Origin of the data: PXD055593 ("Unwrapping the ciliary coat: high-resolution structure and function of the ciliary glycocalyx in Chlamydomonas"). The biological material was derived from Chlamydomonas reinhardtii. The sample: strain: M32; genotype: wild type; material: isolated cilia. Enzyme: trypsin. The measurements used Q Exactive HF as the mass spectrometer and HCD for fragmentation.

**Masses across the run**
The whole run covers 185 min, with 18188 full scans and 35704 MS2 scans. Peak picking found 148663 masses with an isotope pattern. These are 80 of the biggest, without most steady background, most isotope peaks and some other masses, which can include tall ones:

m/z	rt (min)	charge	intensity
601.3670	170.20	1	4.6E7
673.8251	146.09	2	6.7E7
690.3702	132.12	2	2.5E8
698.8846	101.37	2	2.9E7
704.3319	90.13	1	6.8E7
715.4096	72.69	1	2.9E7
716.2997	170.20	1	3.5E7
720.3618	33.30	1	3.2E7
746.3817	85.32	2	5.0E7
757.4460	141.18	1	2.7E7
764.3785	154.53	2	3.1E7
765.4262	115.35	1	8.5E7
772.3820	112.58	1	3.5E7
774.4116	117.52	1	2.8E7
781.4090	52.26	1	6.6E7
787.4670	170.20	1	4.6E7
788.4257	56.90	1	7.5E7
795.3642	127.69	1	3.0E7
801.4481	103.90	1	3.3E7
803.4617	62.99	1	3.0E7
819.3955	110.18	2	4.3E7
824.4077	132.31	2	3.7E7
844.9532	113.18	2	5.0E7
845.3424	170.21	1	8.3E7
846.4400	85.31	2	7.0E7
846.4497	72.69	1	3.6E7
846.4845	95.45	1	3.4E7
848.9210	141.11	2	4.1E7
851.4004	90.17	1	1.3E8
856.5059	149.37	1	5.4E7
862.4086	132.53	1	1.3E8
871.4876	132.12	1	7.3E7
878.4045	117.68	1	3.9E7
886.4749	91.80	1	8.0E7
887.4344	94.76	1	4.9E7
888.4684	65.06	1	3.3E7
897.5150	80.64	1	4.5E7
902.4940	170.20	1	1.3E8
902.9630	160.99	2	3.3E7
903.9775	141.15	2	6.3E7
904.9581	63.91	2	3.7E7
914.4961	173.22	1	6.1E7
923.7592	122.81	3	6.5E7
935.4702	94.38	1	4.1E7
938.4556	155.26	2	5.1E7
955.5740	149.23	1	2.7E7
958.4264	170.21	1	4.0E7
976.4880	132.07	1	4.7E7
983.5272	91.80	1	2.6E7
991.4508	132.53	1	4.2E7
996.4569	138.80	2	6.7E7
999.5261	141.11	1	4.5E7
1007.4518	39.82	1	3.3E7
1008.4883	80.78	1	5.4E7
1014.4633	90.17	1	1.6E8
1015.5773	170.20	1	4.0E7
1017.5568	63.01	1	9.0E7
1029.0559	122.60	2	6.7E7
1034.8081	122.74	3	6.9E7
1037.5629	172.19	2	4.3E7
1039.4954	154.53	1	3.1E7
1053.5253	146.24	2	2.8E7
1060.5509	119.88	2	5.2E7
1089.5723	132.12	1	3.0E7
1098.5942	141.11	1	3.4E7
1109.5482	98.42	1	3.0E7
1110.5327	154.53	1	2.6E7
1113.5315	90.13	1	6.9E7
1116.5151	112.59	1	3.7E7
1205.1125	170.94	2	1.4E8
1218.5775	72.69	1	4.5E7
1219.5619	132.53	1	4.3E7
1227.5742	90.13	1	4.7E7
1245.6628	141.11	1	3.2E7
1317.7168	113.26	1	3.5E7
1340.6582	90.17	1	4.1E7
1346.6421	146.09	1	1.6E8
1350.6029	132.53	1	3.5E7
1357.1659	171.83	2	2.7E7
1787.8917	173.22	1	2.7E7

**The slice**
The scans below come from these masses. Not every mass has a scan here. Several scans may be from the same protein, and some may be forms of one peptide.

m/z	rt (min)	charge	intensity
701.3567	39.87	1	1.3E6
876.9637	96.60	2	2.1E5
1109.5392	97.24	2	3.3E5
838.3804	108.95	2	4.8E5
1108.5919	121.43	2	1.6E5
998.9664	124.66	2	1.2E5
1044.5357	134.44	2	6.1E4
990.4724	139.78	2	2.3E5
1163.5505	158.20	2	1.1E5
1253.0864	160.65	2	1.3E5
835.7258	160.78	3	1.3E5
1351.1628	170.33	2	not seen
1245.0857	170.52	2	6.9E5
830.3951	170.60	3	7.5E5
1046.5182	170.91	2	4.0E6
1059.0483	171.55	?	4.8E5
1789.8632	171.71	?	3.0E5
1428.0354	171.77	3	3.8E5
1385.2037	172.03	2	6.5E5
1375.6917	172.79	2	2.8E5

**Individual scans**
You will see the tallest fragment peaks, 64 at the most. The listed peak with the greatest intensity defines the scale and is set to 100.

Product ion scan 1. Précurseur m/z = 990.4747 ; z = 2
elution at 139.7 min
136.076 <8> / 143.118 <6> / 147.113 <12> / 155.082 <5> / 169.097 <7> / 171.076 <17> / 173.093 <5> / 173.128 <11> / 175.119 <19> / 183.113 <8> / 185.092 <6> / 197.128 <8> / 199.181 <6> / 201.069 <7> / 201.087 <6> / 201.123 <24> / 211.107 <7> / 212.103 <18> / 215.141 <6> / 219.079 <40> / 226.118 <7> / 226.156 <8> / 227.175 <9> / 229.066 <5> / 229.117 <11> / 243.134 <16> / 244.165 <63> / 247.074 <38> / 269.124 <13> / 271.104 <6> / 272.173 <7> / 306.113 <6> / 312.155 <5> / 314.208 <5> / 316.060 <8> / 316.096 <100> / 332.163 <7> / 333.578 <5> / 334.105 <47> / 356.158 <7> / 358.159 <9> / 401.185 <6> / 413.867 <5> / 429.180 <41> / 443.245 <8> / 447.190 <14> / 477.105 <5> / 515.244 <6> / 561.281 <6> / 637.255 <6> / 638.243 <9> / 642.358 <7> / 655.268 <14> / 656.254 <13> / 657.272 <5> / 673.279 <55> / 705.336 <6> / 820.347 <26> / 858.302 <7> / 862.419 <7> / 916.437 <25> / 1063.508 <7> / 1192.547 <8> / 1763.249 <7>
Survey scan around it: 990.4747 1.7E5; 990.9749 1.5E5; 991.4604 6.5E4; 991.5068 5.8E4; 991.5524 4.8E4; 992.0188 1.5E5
Fragment annotation: y1 = 147.113, y2 = 244.165, y5 = 561.281, y7 = 705.336, y9 = 916.437, y10 = 1063.508, y11 = 1192.547, b2 = 247.074, b3 = 334.105, b4 = 447.190, y2-18 = 226.156, b2-18 = 229.066, b3-18 = 316.096, b4-18 = 429.180, a2 = 219.079, a3 = 306.113, SL-28 internal = 173.128, SL-18 internal = 183.113, LI-28 internal = 199.181, SL internal = 201.123, EV-18 internal = 211.107, PN internal = 212.103, IE-28 internal = 215.141, LI internal = 227.175, EV internal = 229.117, IE internal = 243.134, PNG internal = 269.124, SLI internal = 314.208, MSL internal = 332.163, PNGS internal = 356.158, EVE internal = 358.159
Top hit: DMSLIEVEFPNGSTTDPK
Posterior probability: 0.99
Runners-up: n/a
From: 5'-nucleotidase (CHLRE_03g180450v5, A0A2K3DXP6)

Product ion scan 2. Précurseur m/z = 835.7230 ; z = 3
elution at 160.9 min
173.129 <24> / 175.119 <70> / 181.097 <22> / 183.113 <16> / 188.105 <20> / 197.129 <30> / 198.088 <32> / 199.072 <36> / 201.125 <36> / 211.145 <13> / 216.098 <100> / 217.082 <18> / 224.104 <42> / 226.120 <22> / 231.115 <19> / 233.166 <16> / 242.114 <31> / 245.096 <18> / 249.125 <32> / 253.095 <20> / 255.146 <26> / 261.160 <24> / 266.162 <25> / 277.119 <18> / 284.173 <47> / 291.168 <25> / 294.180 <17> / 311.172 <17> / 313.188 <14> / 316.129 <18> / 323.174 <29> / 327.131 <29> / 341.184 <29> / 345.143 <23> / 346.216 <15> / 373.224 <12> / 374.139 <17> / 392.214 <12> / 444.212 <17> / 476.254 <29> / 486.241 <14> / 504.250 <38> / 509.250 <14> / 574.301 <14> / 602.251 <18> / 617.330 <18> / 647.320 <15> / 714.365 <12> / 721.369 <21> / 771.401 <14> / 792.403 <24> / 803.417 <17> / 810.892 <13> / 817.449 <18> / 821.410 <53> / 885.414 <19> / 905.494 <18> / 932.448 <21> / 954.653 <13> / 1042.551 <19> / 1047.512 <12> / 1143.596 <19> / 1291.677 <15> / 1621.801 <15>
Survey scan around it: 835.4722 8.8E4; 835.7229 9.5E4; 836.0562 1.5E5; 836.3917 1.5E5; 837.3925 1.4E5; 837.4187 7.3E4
Fragment annotation: y2 = 284.173, y7 = 885.414, b3 = 242.114, b4 = 341.184, b5 = 504.250, b6 = 617.330, b7 = 803.417, b8 = 932.448, y2-18 = 266.162, b3-18 = 224.104, b4-18 = 323.174, b5-18 = 486.241, a4 = 313.188, a5 = 476.254, PVP internal = 294.180, PM[Oxidation]E internal = 374.139, PM[Oxidation]ELD internal = 602.251
Top hit: PGSVYIWEFESEPVPM[Oxidation]ELDHK
Posterior probability: 0.90
Runners-up: n/a
From: 5'-nucleotidase (CHLRE_03g180450v5, A0A2K3DXP6)

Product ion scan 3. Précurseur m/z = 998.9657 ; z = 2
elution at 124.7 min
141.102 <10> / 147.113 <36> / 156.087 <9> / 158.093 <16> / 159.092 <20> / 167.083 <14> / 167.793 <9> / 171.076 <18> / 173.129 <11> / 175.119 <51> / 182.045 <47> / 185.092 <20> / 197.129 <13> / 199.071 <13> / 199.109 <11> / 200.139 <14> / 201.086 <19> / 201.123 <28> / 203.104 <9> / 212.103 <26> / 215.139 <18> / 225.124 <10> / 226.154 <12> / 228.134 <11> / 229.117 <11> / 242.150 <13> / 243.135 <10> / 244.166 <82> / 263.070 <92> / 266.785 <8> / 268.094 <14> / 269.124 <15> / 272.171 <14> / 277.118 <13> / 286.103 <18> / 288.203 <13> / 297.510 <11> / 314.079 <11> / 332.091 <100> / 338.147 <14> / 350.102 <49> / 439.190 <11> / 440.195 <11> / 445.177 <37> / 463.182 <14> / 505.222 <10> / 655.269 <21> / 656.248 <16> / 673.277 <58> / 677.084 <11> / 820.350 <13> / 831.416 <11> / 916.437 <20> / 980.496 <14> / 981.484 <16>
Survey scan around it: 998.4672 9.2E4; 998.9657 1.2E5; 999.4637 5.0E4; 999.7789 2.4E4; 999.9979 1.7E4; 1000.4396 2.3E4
Fragment annotation: y1 = 147.113, y2 = 244.166, y9 = 916.437, b2 = 263.070, b3 = 350.102, b4 = 463.182, y2-18 = 226.154, b2-64 = 199.071, b3-64 = 286.103, b3-18 = 332.091, b4-18 = 445.177, PNG internal = 269.124
Top hit: DM[Oxidation]SLIEVEFPNGSTTDPK picked at isotope +1
Posterior probability: 0.80
Runners-up: n/a
From: 5'-nucleotidase (CHLRE_03g180450v5, A0A2K3DXP6), if the peptide is right

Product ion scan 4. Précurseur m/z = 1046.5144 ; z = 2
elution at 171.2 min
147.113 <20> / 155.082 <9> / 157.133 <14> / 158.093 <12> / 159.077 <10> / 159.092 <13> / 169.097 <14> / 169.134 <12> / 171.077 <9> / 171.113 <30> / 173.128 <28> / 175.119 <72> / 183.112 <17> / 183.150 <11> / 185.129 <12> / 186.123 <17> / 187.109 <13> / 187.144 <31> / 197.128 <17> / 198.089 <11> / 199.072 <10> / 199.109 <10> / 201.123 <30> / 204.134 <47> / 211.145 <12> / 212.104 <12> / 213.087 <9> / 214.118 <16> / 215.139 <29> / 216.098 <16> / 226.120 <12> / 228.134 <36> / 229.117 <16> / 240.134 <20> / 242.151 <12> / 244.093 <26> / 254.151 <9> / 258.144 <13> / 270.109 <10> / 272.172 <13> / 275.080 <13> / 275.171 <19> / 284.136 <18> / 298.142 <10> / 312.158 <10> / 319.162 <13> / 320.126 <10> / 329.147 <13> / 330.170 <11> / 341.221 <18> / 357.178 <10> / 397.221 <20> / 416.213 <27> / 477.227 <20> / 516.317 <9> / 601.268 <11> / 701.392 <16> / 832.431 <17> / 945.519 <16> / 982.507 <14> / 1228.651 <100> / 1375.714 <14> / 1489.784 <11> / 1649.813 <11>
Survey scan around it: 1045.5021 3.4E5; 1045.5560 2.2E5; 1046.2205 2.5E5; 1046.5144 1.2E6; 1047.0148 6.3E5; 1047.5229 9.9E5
Fragment annotation: y1 = 175.119, y4 = 516.317, y6 = 701.392, y7 = 832.431, y8 = 945.519, y10 = 1228.651, y11 = 1375.714, y12 = 1489.784, y13 = 1649.813, b2 = 228.134, y1-17 = 158.093, b3-17 = 298.142, PWL internal = 397.221, imm. W = 159.092
Top hit: LNSQC[Carbamidomethyl]NFPWLMANVIER
Posterior probability: 0.99
Runners-up: n/a
From: 5'-nucleotidase (CHLRE_03g180450v5, A0A2K3DXP6)

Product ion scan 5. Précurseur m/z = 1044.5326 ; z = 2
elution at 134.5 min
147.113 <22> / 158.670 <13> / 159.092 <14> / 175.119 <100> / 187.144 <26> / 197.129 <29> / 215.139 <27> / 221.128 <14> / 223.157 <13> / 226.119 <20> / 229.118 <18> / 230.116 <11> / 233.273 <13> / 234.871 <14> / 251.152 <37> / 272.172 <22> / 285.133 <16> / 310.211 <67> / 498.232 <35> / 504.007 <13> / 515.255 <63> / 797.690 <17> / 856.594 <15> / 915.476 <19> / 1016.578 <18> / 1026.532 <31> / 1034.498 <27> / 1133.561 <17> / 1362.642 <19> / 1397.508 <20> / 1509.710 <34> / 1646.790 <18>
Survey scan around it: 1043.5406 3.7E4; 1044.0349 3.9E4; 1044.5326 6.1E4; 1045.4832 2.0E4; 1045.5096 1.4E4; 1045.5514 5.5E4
Fragment annotation: y1 = 175.119, y4 = 515.255, y8 = 1034.498, y9 = 1133.561, y11 = 1362.642, y12 = 1509.710, b2 = 215.139, y4-17 = 498.232, b2-18 = 197.129, b3-18 = 310.211, a2 = 187.144, LH-28 internal = 223.157, PQ internal = 226.119, LH internal = 251.152, HF internal = 285.133
Top hit: LTILHFNDVYNIEPQDR picked at isotope +1
Posterior probability: 0.90
Runners-up: n/a
From: 5'-nucleotidase (CHLRE_03g180450v5, A0A2K3DXP6)

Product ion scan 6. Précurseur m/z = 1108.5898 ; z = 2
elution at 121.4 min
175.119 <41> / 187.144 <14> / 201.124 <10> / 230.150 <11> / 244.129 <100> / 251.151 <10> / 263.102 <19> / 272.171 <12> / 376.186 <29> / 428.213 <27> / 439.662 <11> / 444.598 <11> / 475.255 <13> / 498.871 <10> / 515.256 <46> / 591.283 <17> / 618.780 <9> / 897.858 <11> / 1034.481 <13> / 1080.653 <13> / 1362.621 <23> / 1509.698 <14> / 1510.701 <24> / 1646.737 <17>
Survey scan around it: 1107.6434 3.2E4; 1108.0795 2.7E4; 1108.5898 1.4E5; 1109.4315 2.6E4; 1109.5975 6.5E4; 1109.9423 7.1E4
Fragment annotation: y1 = 175.119, y4 = 515.256, y8 = 1034.481, y11 = 1362.621, y12 = 1509.698, y13 = 1646.737, y12 M+1 = 1510.701
Top hit: KLTILHFNDVYNIEPQDR picked at isotope +1
Posterior probability: 0.90
Runners-up: n/a
From: 5'-nucleotidase (CHLRE_03g180450v5, A0A2K3DXP6)

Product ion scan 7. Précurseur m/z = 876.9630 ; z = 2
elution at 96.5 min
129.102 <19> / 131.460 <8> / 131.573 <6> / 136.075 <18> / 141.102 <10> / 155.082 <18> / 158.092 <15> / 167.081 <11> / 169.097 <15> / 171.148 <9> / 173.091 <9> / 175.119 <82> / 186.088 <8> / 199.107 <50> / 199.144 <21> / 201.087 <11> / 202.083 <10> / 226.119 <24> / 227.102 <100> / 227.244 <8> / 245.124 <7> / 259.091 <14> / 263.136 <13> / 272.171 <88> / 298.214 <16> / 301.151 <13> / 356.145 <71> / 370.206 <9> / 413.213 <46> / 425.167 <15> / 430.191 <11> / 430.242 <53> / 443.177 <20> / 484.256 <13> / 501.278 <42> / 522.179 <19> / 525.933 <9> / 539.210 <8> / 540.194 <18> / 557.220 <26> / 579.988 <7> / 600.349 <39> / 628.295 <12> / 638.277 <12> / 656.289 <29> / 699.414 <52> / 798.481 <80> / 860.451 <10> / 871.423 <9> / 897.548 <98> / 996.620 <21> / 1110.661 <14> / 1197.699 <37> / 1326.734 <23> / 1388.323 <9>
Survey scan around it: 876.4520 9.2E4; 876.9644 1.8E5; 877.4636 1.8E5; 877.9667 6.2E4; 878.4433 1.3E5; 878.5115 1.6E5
Fragment annotation: y1 = 175.119, y4 = 430.242, y5 = 501.278, y6 = 600.349, y7 = 699.414, y8 = 798.481, y9 = 897.548, y10 = 996.620, y11 = 1110.661, y12 = 1197.699, y13 = 1326.734, b2 = 201.087, y1-17 = 158.092, y2-17 = 245.124, y4-17 = 413.213, y5-17 = 484.256, a2 = 173.091, AP-28 internal = 141.102, AP internal = 169.097, VV-28 internal = 171.148, PE-28 internal = 199.107, VV internal = 199.144, SN internal = 202.083, PE internal = 227.102, EE internal = 259.091, VVV internal = 298.214, SNV internal = 301.151, PEE internal = 356.145, ESNV internal = 430.191, PEES internal = 443.177, PEESN internal = 557.220, PEESNV internal = 656.289
Top hit: EAPEESNVVVVVAPASR
Posterior probability: 0.99
Runners-up: n/a
From: 5'-nucleotidase (CHLRE_03g180450v5, A0A2K3DXP6)

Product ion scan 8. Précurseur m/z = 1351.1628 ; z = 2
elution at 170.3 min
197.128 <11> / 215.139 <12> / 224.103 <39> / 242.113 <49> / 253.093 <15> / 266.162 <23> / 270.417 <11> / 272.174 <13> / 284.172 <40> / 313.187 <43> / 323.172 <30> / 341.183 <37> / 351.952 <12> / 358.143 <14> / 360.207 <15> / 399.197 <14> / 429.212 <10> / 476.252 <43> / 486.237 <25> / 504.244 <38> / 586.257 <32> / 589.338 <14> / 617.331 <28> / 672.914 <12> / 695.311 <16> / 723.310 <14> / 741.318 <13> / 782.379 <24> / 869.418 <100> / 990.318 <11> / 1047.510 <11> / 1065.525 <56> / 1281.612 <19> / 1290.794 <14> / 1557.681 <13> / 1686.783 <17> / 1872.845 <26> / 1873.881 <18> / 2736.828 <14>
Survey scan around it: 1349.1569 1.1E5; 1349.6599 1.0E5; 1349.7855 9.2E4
Fragment annotation: y2 = 284.172, y3 = 399.197, y7 = 869.418, y11 = 1281.612, y15 = 1872.845, y2-18 = 266.162, PGS-18 internal = 224.103, PGS internal = 242.113, VPGS internal = 341.183, PME internal = 358.143, IWE internal = 429.212, PGSVY internal = 504.244, PMELD internal = 586.257, PGSVYI internal = 617.331, PMELDH internal = 723.310
Top hit: IVPGSVYIWEFESEPVPMELDHK
Posterior probability: 0.90
Runners-up: n/a
From: 5'-nucleotidase (CHLRE_03g180450v5, A0A2K3DXP6)

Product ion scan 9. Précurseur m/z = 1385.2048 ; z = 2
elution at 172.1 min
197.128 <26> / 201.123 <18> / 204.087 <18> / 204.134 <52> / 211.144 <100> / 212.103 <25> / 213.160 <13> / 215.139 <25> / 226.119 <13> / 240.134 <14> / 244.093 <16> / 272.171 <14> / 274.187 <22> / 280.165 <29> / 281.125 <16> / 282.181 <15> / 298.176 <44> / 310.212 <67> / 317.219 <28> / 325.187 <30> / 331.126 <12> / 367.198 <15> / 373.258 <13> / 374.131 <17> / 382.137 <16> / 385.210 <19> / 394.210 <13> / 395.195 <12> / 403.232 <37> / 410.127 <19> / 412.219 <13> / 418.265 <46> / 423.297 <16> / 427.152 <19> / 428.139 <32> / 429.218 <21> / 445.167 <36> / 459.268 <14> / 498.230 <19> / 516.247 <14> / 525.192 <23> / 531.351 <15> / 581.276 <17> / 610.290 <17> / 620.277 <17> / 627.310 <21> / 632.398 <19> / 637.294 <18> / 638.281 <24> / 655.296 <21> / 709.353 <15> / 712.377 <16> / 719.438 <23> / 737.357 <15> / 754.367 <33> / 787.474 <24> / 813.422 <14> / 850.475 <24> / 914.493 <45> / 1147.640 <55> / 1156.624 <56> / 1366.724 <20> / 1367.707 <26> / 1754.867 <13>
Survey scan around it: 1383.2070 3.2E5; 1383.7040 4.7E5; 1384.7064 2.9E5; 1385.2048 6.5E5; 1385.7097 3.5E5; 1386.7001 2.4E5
Fragment annotation: y2 = 204.134, y3 = 317.219, y4 = 418.265, y5 = 531.351, y6 = 632.398, y7 = 719.438, y8 = 850.475, y11 = 1147.640, y17 = 1754.867, b3 = 244.093, b4 = 331.126, b5 = 445.167, b8 = 754.367, b5-17 = 428.139, b6-17 = 525.192, b7-18 = 637.294, b7-17 = 638.281, PSL-18 internal = 280.165, PSL internal = 298.176, PLV internal = 310.212, NPL internal = 325.187, N[Deamidated]GSN internal = 374.131, SNPL internal = 412.219, PLVL internal = 423.297, PSLM internal = 429.218, PSLMS internal = 516.247
Top hit: AN[Deamidated]GSNPLVLFSGDAYNPSLMSTITLGK picked at isotope +1
Posterior probability: 0.90
Runners-up: n/a
From: 5'-nucleotidase (CHLRE_03g180450v5, A0A2K3DXP6)

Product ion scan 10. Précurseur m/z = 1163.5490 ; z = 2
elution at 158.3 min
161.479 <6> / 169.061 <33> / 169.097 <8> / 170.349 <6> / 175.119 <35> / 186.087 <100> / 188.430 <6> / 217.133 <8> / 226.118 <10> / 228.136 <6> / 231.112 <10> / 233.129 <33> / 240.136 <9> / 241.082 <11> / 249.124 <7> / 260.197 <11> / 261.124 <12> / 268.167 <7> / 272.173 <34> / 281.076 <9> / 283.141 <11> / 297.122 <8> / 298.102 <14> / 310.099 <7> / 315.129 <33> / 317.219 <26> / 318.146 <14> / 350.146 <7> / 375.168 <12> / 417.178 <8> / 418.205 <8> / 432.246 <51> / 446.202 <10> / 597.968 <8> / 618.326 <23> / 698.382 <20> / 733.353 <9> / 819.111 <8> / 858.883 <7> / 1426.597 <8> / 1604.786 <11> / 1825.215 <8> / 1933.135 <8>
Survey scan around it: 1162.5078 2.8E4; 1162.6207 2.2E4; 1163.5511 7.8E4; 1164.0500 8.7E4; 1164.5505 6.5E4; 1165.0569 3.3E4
Fragment annotation: y2 = 260.197, y3 = 317.219, y4 = 432.246, y5 = 618.326, y6 = 733.353, y15 = 1604.786, b2 = 186.087, b3 = 315.129, b2-17 = 169.061, b3-18 = 297.122, b3-17 = 298.102, PY-28 internal = 233.129, PY internal = 261.124, PYG internal = 318.146, PYGG internal = 375.168, GTTW internal = 446.202
Top hit: GQEFPYGGAGTTWLQDWN[Deamidated]GIK
Posterior probability: 0.90
Runners-up: n/a
From: 5'-nucleotidase (CHLRE_03g180450v5, A0A2K3DXP6)

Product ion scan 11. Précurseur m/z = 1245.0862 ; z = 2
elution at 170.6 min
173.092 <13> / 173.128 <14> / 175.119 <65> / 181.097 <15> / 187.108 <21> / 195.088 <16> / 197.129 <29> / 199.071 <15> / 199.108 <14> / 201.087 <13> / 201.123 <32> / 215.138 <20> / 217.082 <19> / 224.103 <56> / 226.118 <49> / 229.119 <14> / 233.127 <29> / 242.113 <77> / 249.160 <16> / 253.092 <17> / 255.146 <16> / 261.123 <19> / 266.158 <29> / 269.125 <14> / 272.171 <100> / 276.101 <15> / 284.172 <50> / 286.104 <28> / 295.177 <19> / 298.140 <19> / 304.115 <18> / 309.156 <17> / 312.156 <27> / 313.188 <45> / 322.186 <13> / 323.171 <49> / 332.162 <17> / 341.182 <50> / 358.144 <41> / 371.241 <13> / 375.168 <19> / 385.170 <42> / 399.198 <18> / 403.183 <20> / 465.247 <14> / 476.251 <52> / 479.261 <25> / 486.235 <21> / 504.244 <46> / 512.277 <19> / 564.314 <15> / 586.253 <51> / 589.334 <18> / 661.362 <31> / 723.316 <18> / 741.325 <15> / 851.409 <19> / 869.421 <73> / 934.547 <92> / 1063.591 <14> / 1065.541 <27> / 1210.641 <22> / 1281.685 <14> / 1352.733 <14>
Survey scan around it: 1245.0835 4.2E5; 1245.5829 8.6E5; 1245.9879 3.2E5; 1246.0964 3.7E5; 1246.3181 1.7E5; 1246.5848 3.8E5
Compared with scan 2, the neutral mass is about 15.99 Da lighter. Shared peaks include scan 2's b3, b4, b5 and y2. Shifted by that mass: scan 2's y7 to 869.421.
Fragment annotation: y2 = 284.172, y3 = 399.198, y4 = 512.277, y7 = 869.421, y9 = 1065.541, b3 = 242.113, b4 = 341.182, b5 = 504.244, y2-18 = 266.158, y7-18 = 851.409, b3-18 = 224.103, b4-18 = 323.171, b5-18 = 486.235, a4 = 313.188, a5 = 476.251, PME internal = 358.144, PMELD internal = 586.253, PMELDH internal = 723.316
Top hit: PGSVYIWEFESEPVPMELDHK
Posterior probability: 0.90
Runners-up: n/a
From: 5'-nucleotidase (CHLRE_03g180450v5, A0A2K3DXP6)

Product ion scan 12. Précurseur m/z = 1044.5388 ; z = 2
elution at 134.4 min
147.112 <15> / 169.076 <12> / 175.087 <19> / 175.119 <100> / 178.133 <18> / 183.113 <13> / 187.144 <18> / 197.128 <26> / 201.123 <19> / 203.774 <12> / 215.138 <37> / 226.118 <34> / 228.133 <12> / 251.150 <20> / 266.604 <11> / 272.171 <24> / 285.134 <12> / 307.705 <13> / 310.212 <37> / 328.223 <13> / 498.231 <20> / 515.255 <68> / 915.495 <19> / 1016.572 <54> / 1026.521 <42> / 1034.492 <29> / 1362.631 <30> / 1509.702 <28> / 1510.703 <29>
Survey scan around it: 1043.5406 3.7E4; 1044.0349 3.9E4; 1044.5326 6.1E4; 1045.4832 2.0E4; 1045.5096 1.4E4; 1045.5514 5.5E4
Fragment annotation: y1 = 175.119, y4 = 515.255, y8 = 1034.492, y11 = 1362.631, y12 = 1509.702, b2 = 215.138, b3 = 328.223, y4-17 = 498.231, b2-18 = 197.128, b3-18 = 310.212, a2 = 187.144, PQ internal = 226.118, NI internal = 228.133, LH internal = 251.150, HF internal = 285.134, y12 M+1 = 1510.703
Top hit: LTILHFNDVYNIEPQDR picked at isotope +1
Posterior probability: 0.90
Runners-up: n/a
From: 5'-nucleotidase (CHLRE_03g180450v5, A0A2K3DXP6)

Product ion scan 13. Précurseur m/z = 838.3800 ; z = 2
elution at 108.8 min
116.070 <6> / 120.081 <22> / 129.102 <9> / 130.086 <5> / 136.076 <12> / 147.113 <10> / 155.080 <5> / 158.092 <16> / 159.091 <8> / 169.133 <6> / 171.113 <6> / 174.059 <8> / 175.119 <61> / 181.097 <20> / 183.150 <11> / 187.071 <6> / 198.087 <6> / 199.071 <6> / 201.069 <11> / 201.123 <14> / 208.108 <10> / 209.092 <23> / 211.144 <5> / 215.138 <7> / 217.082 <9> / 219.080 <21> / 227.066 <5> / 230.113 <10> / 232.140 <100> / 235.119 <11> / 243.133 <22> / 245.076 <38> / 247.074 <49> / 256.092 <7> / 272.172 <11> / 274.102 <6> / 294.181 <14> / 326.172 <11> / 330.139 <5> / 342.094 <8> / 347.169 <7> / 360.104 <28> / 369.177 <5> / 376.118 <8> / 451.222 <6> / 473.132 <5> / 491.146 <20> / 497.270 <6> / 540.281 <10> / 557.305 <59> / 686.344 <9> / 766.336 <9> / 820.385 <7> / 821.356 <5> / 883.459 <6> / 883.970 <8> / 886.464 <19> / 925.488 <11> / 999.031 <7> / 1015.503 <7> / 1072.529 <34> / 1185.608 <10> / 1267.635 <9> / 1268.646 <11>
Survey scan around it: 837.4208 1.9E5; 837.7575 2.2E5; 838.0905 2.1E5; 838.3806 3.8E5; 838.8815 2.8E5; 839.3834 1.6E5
Fragment annotation: y1 = 175.119, y2 = 232.140, y3 = 347.169, y5 = 557.305, y6 = 686.344, y8 = 886.464, y9 = 1015.503, y10 = 1072.529, y11 = 1185.608, b2 = 247.074, b3 = 376.118, b4 = 491.146, y1-17 = 158.092, y3-17 = 330.139, y5-17 = 540.281, b4-18 = 473.132, a2 = 219.080, IG internal = 171.113, PL-28 internal = 183.150, GE internal = 187.071, ES-18 internal = 199.071, SL internal = 201.123, PL internal = 211.144, LE-28 internal = 215.138, ES internal = 217.082, DE-18 internal = 227.066, LE internal = 243.133, DE internal = 245.076, GES-18 internal = 256.092, GES internal = 274.102, PLD internal = 326.172, DED-18 internal = 342.094, DED internal = 360.104
Top hit: MDEDIGESLEPLDGR
Posterior probability: 0.99
Runners-up: n/a
From: 5'-nucleotidase (CHLRE_03g180450v5, A0A2K3DXP6)

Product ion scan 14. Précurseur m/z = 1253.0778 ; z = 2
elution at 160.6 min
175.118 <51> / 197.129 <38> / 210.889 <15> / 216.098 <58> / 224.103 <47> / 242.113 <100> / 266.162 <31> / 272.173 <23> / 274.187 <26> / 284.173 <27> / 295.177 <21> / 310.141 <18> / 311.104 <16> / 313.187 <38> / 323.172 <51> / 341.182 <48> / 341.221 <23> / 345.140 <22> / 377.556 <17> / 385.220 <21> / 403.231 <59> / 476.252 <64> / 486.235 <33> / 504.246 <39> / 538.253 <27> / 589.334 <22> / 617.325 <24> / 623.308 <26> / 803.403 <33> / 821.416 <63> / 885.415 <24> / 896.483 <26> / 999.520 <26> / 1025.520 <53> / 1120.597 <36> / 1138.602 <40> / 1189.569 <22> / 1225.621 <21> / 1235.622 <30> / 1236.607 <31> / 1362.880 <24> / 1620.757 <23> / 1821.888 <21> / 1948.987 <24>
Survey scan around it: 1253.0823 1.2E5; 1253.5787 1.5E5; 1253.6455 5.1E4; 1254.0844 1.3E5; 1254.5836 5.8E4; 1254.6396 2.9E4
Same neutral mass as scan 2, in a different charge state and at about the same time. Shared peaks include that scan's b3, b4, b5, b6, b7, y2 and y7.
Fragment annotation: y2 = 284.173, y7 = 885.415, b3 = 242.113, b4 = 341.182, b5 = 504.246, b6 = 617.325, b7 = 803.403, b14 = 1620.757, y2-18 = 266.162, y5-18 = 623.308, y7-64 = 821.416, b3-18 = 224.103, b4-18 = 323.172, b5-18 = 486.235, a4 = 313.187, a5 = 476.252, a6 = 589.334
Top hit: PGSVYIWEFESEPVPM[Oxidation]ELDHK
Posterior probability: 0.90
Runners-up: n/a
From: 5'-nucleotidase (CHLRE_03g180450v5, A0A2K3DXP6)

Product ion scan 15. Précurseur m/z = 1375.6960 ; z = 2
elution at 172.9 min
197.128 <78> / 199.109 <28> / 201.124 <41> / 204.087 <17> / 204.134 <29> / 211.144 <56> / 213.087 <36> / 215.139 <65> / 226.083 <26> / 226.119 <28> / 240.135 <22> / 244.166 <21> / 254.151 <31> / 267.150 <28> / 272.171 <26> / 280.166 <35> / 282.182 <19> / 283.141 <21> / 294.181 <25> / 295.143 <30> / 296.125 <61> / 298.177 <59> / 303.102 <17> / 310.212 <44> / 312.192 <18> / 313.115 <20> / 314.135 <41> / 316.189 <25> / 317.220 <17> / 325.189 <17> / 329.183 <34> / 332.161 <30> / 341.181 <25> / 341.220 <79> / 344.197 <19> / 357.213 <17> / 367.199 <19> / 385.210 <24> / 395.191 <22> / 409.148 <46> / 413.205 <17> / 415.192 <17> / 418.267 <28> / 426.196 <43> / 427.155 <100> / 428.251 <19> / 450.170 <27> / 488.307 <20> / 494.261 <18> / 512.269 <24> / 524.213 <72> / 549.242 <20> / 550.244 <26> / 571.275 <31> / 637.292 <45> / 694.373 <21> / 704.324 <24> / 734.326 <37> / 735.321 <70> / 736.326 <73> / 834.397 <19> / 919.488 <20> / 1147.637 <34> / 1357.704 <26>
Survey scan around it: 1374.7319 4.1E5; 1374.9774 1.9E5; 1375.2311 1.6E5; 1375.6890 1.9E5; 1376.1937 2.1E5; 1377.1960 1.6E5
Fragment annotation: y2 = 204.134, y3 = 317.220, y4 = 418.267, y11 = 1147.637, b3 = 226.083, b4 = 313.115, b5 = 427.155, b6 = 524.213, b7 = 637.292, b5-18 = 409.148
Top hit: AN[Ammonia-loss]GSNPLVLFSGDAYNPSLMSTITLGK
Posterior probability: 0.35
Runners-up: n/a
From: 5'-nucleotidase (CHLRE_03g180450v5, A0A2K3DXP6), if the peptide is right

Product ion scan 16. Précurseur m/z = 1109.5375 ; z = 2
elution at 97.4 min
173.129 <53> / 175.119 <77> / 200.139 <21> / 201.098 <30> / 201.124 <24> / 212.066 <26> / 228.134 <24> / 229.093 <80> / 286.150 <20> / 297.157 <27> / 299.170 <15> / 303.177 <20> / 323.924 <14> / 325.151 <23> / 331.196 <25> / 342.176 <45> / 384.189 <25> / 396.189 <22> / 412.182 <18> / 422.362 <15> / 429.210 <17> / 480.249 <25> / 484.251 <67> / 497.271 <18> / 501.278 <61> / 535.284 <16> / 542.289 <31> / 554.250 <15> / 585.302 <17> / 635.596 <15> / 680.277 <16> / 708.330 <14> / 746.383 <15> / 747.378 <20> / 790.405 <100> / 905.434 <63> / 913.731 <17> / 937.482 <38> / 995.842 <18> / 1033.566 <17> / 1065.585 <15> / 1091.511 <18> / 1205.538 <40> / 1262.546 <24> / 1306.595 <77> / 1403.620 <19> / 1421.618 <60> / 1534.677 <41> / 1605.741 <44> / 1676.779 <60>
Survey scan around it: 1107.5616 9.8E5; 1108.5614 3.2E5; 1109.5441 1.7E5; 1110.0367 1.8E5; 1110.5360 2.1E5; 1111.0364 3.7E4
Fragment annotation: y1 = 175.119, y2 = 303.177, y4 = 501.278, y7 = 790.405, y8 = 905.434, y10 = 1091.511, y12 = 1205.538, y13 = 1306.595, y14 = 1421.618, y15 = 1534.677, y16 = 1605.741, y17 = 1676.779, b2 = 201.124, b4 = 429.210, b5 = 542.289, y2-17 = 286.150, y4-17 = 484.251, y5-17 = 585.302, y14-18 = 1403.620, b3-18 = 297.157, b4-17 = 412.182, a2 = 173.129, LN-28 internal = 200.139, NN-28 internal = 201.098, LN internal = 228.134, NN internal = 229.093, NLA internal = 299.170, LNN internal = 342.176
Top hit: SLNNLAALDTGGADDSTTPTQR
Posterior probability: 0.99
Runners-up: n/a
From: 5'-nucleotidase (CHLRE_03g180450v5, A0A2K3DXP6)

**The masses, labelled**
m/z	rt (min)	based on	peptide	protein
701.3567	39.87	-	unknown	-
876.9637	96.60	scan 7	EAPEESNVVVVVAPASR	5'-nucleotidase (A0A2K3DXP6)
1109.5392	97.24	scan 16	SLNNLAALDTGGADDSTTPTQR	5'-nucleotidase (A0A2K3DXP6)
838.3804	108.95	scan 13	MDEDIGESLEPLDGR	5'-nucleotidase (A0A2K3DXP6)
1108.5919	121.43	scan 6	KLTILHFNDVYNIEPQDR picked at isotope +1	5'-nucleotidase (A0A2K3DXP6)
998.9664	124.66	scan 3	DM[Oxidation]SLIEVEFPNGSTTDPK picked at isotope +1 (uncertain)	5'-nucleotidase (A0A2K3DXP6), if the peptide is right
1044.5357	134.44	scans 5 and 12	LTILHFNDVYNIEPQDR picked at isotope +1	5'-nucleotidase (A0A2K3DXP6)
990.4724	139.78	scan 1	DMSLIEVEFPNGSTTDPK	5'-nucleotidase (A0A2K3DXP6)
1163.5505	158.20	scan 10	GQEFPYGGAGTTWLQDWN[Deamidated]GIK	5'-nucleotidase (A0A2K3DXP6)
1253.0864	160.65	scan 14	PGSVYIWEFESEPVPM[Oxidation]ELDHK	5'-nucleotidase (A0A2K3DXP6)
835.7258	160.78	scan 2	PGSVYIWEFESEPVPM[Oxidation]ELDHK	5'-nucleotidase (A0A2K3DXP6)
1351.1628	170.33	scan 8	IVPGSVYIWEFESEPVPMELDHK	5'-nucleotidase (A0A2K3DXP6)
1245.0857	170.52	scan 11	PGSVYIWEFESEPVPMELDHK	5'-nucleotidase (A0A2K3DXP6)
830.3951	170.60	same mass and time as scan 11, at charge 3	PGSVYIWEFESEPVPMELDHK	5'-nucleotidase (A0A2K3DXP6)
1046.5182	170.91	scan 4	LNSQC[Carbamidomethyl]NFPWLMANVIER	5'-nucleotidase (A0A2K3DXP6)
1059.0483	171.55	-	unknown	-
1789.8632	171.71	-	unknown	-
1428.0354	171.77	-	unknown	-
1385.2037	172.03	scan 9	AN[Deamidated]GSNPLVLFSGDAYNPSLMSTITLGK picked at isotope +1	5'-nucleotidase (A0A2K3DXP6)
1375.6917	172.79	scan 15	AN[Ammonia-loss]GSNPLVLFSGDAYNPSLMSTITLGK (only a guess)	5'-nucleotidase (A0A2K3DXP6), if the peptide is right

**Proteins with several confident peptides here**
- Scans 1, 2, 4, 5, 6, 7, 8, 9, 10, 11, 12, 13, 14 and 16: 11 peptides of 5'-nucleotidase (CHLRE_03g180450v5, A0A2K3DXP6). These scans cover residues 45-61, 80-97, 115-141, 172-209, 309-326, 359-373, 482-504 and 578-599 of its 634 residues. Scans 3 and 15 may belong here too.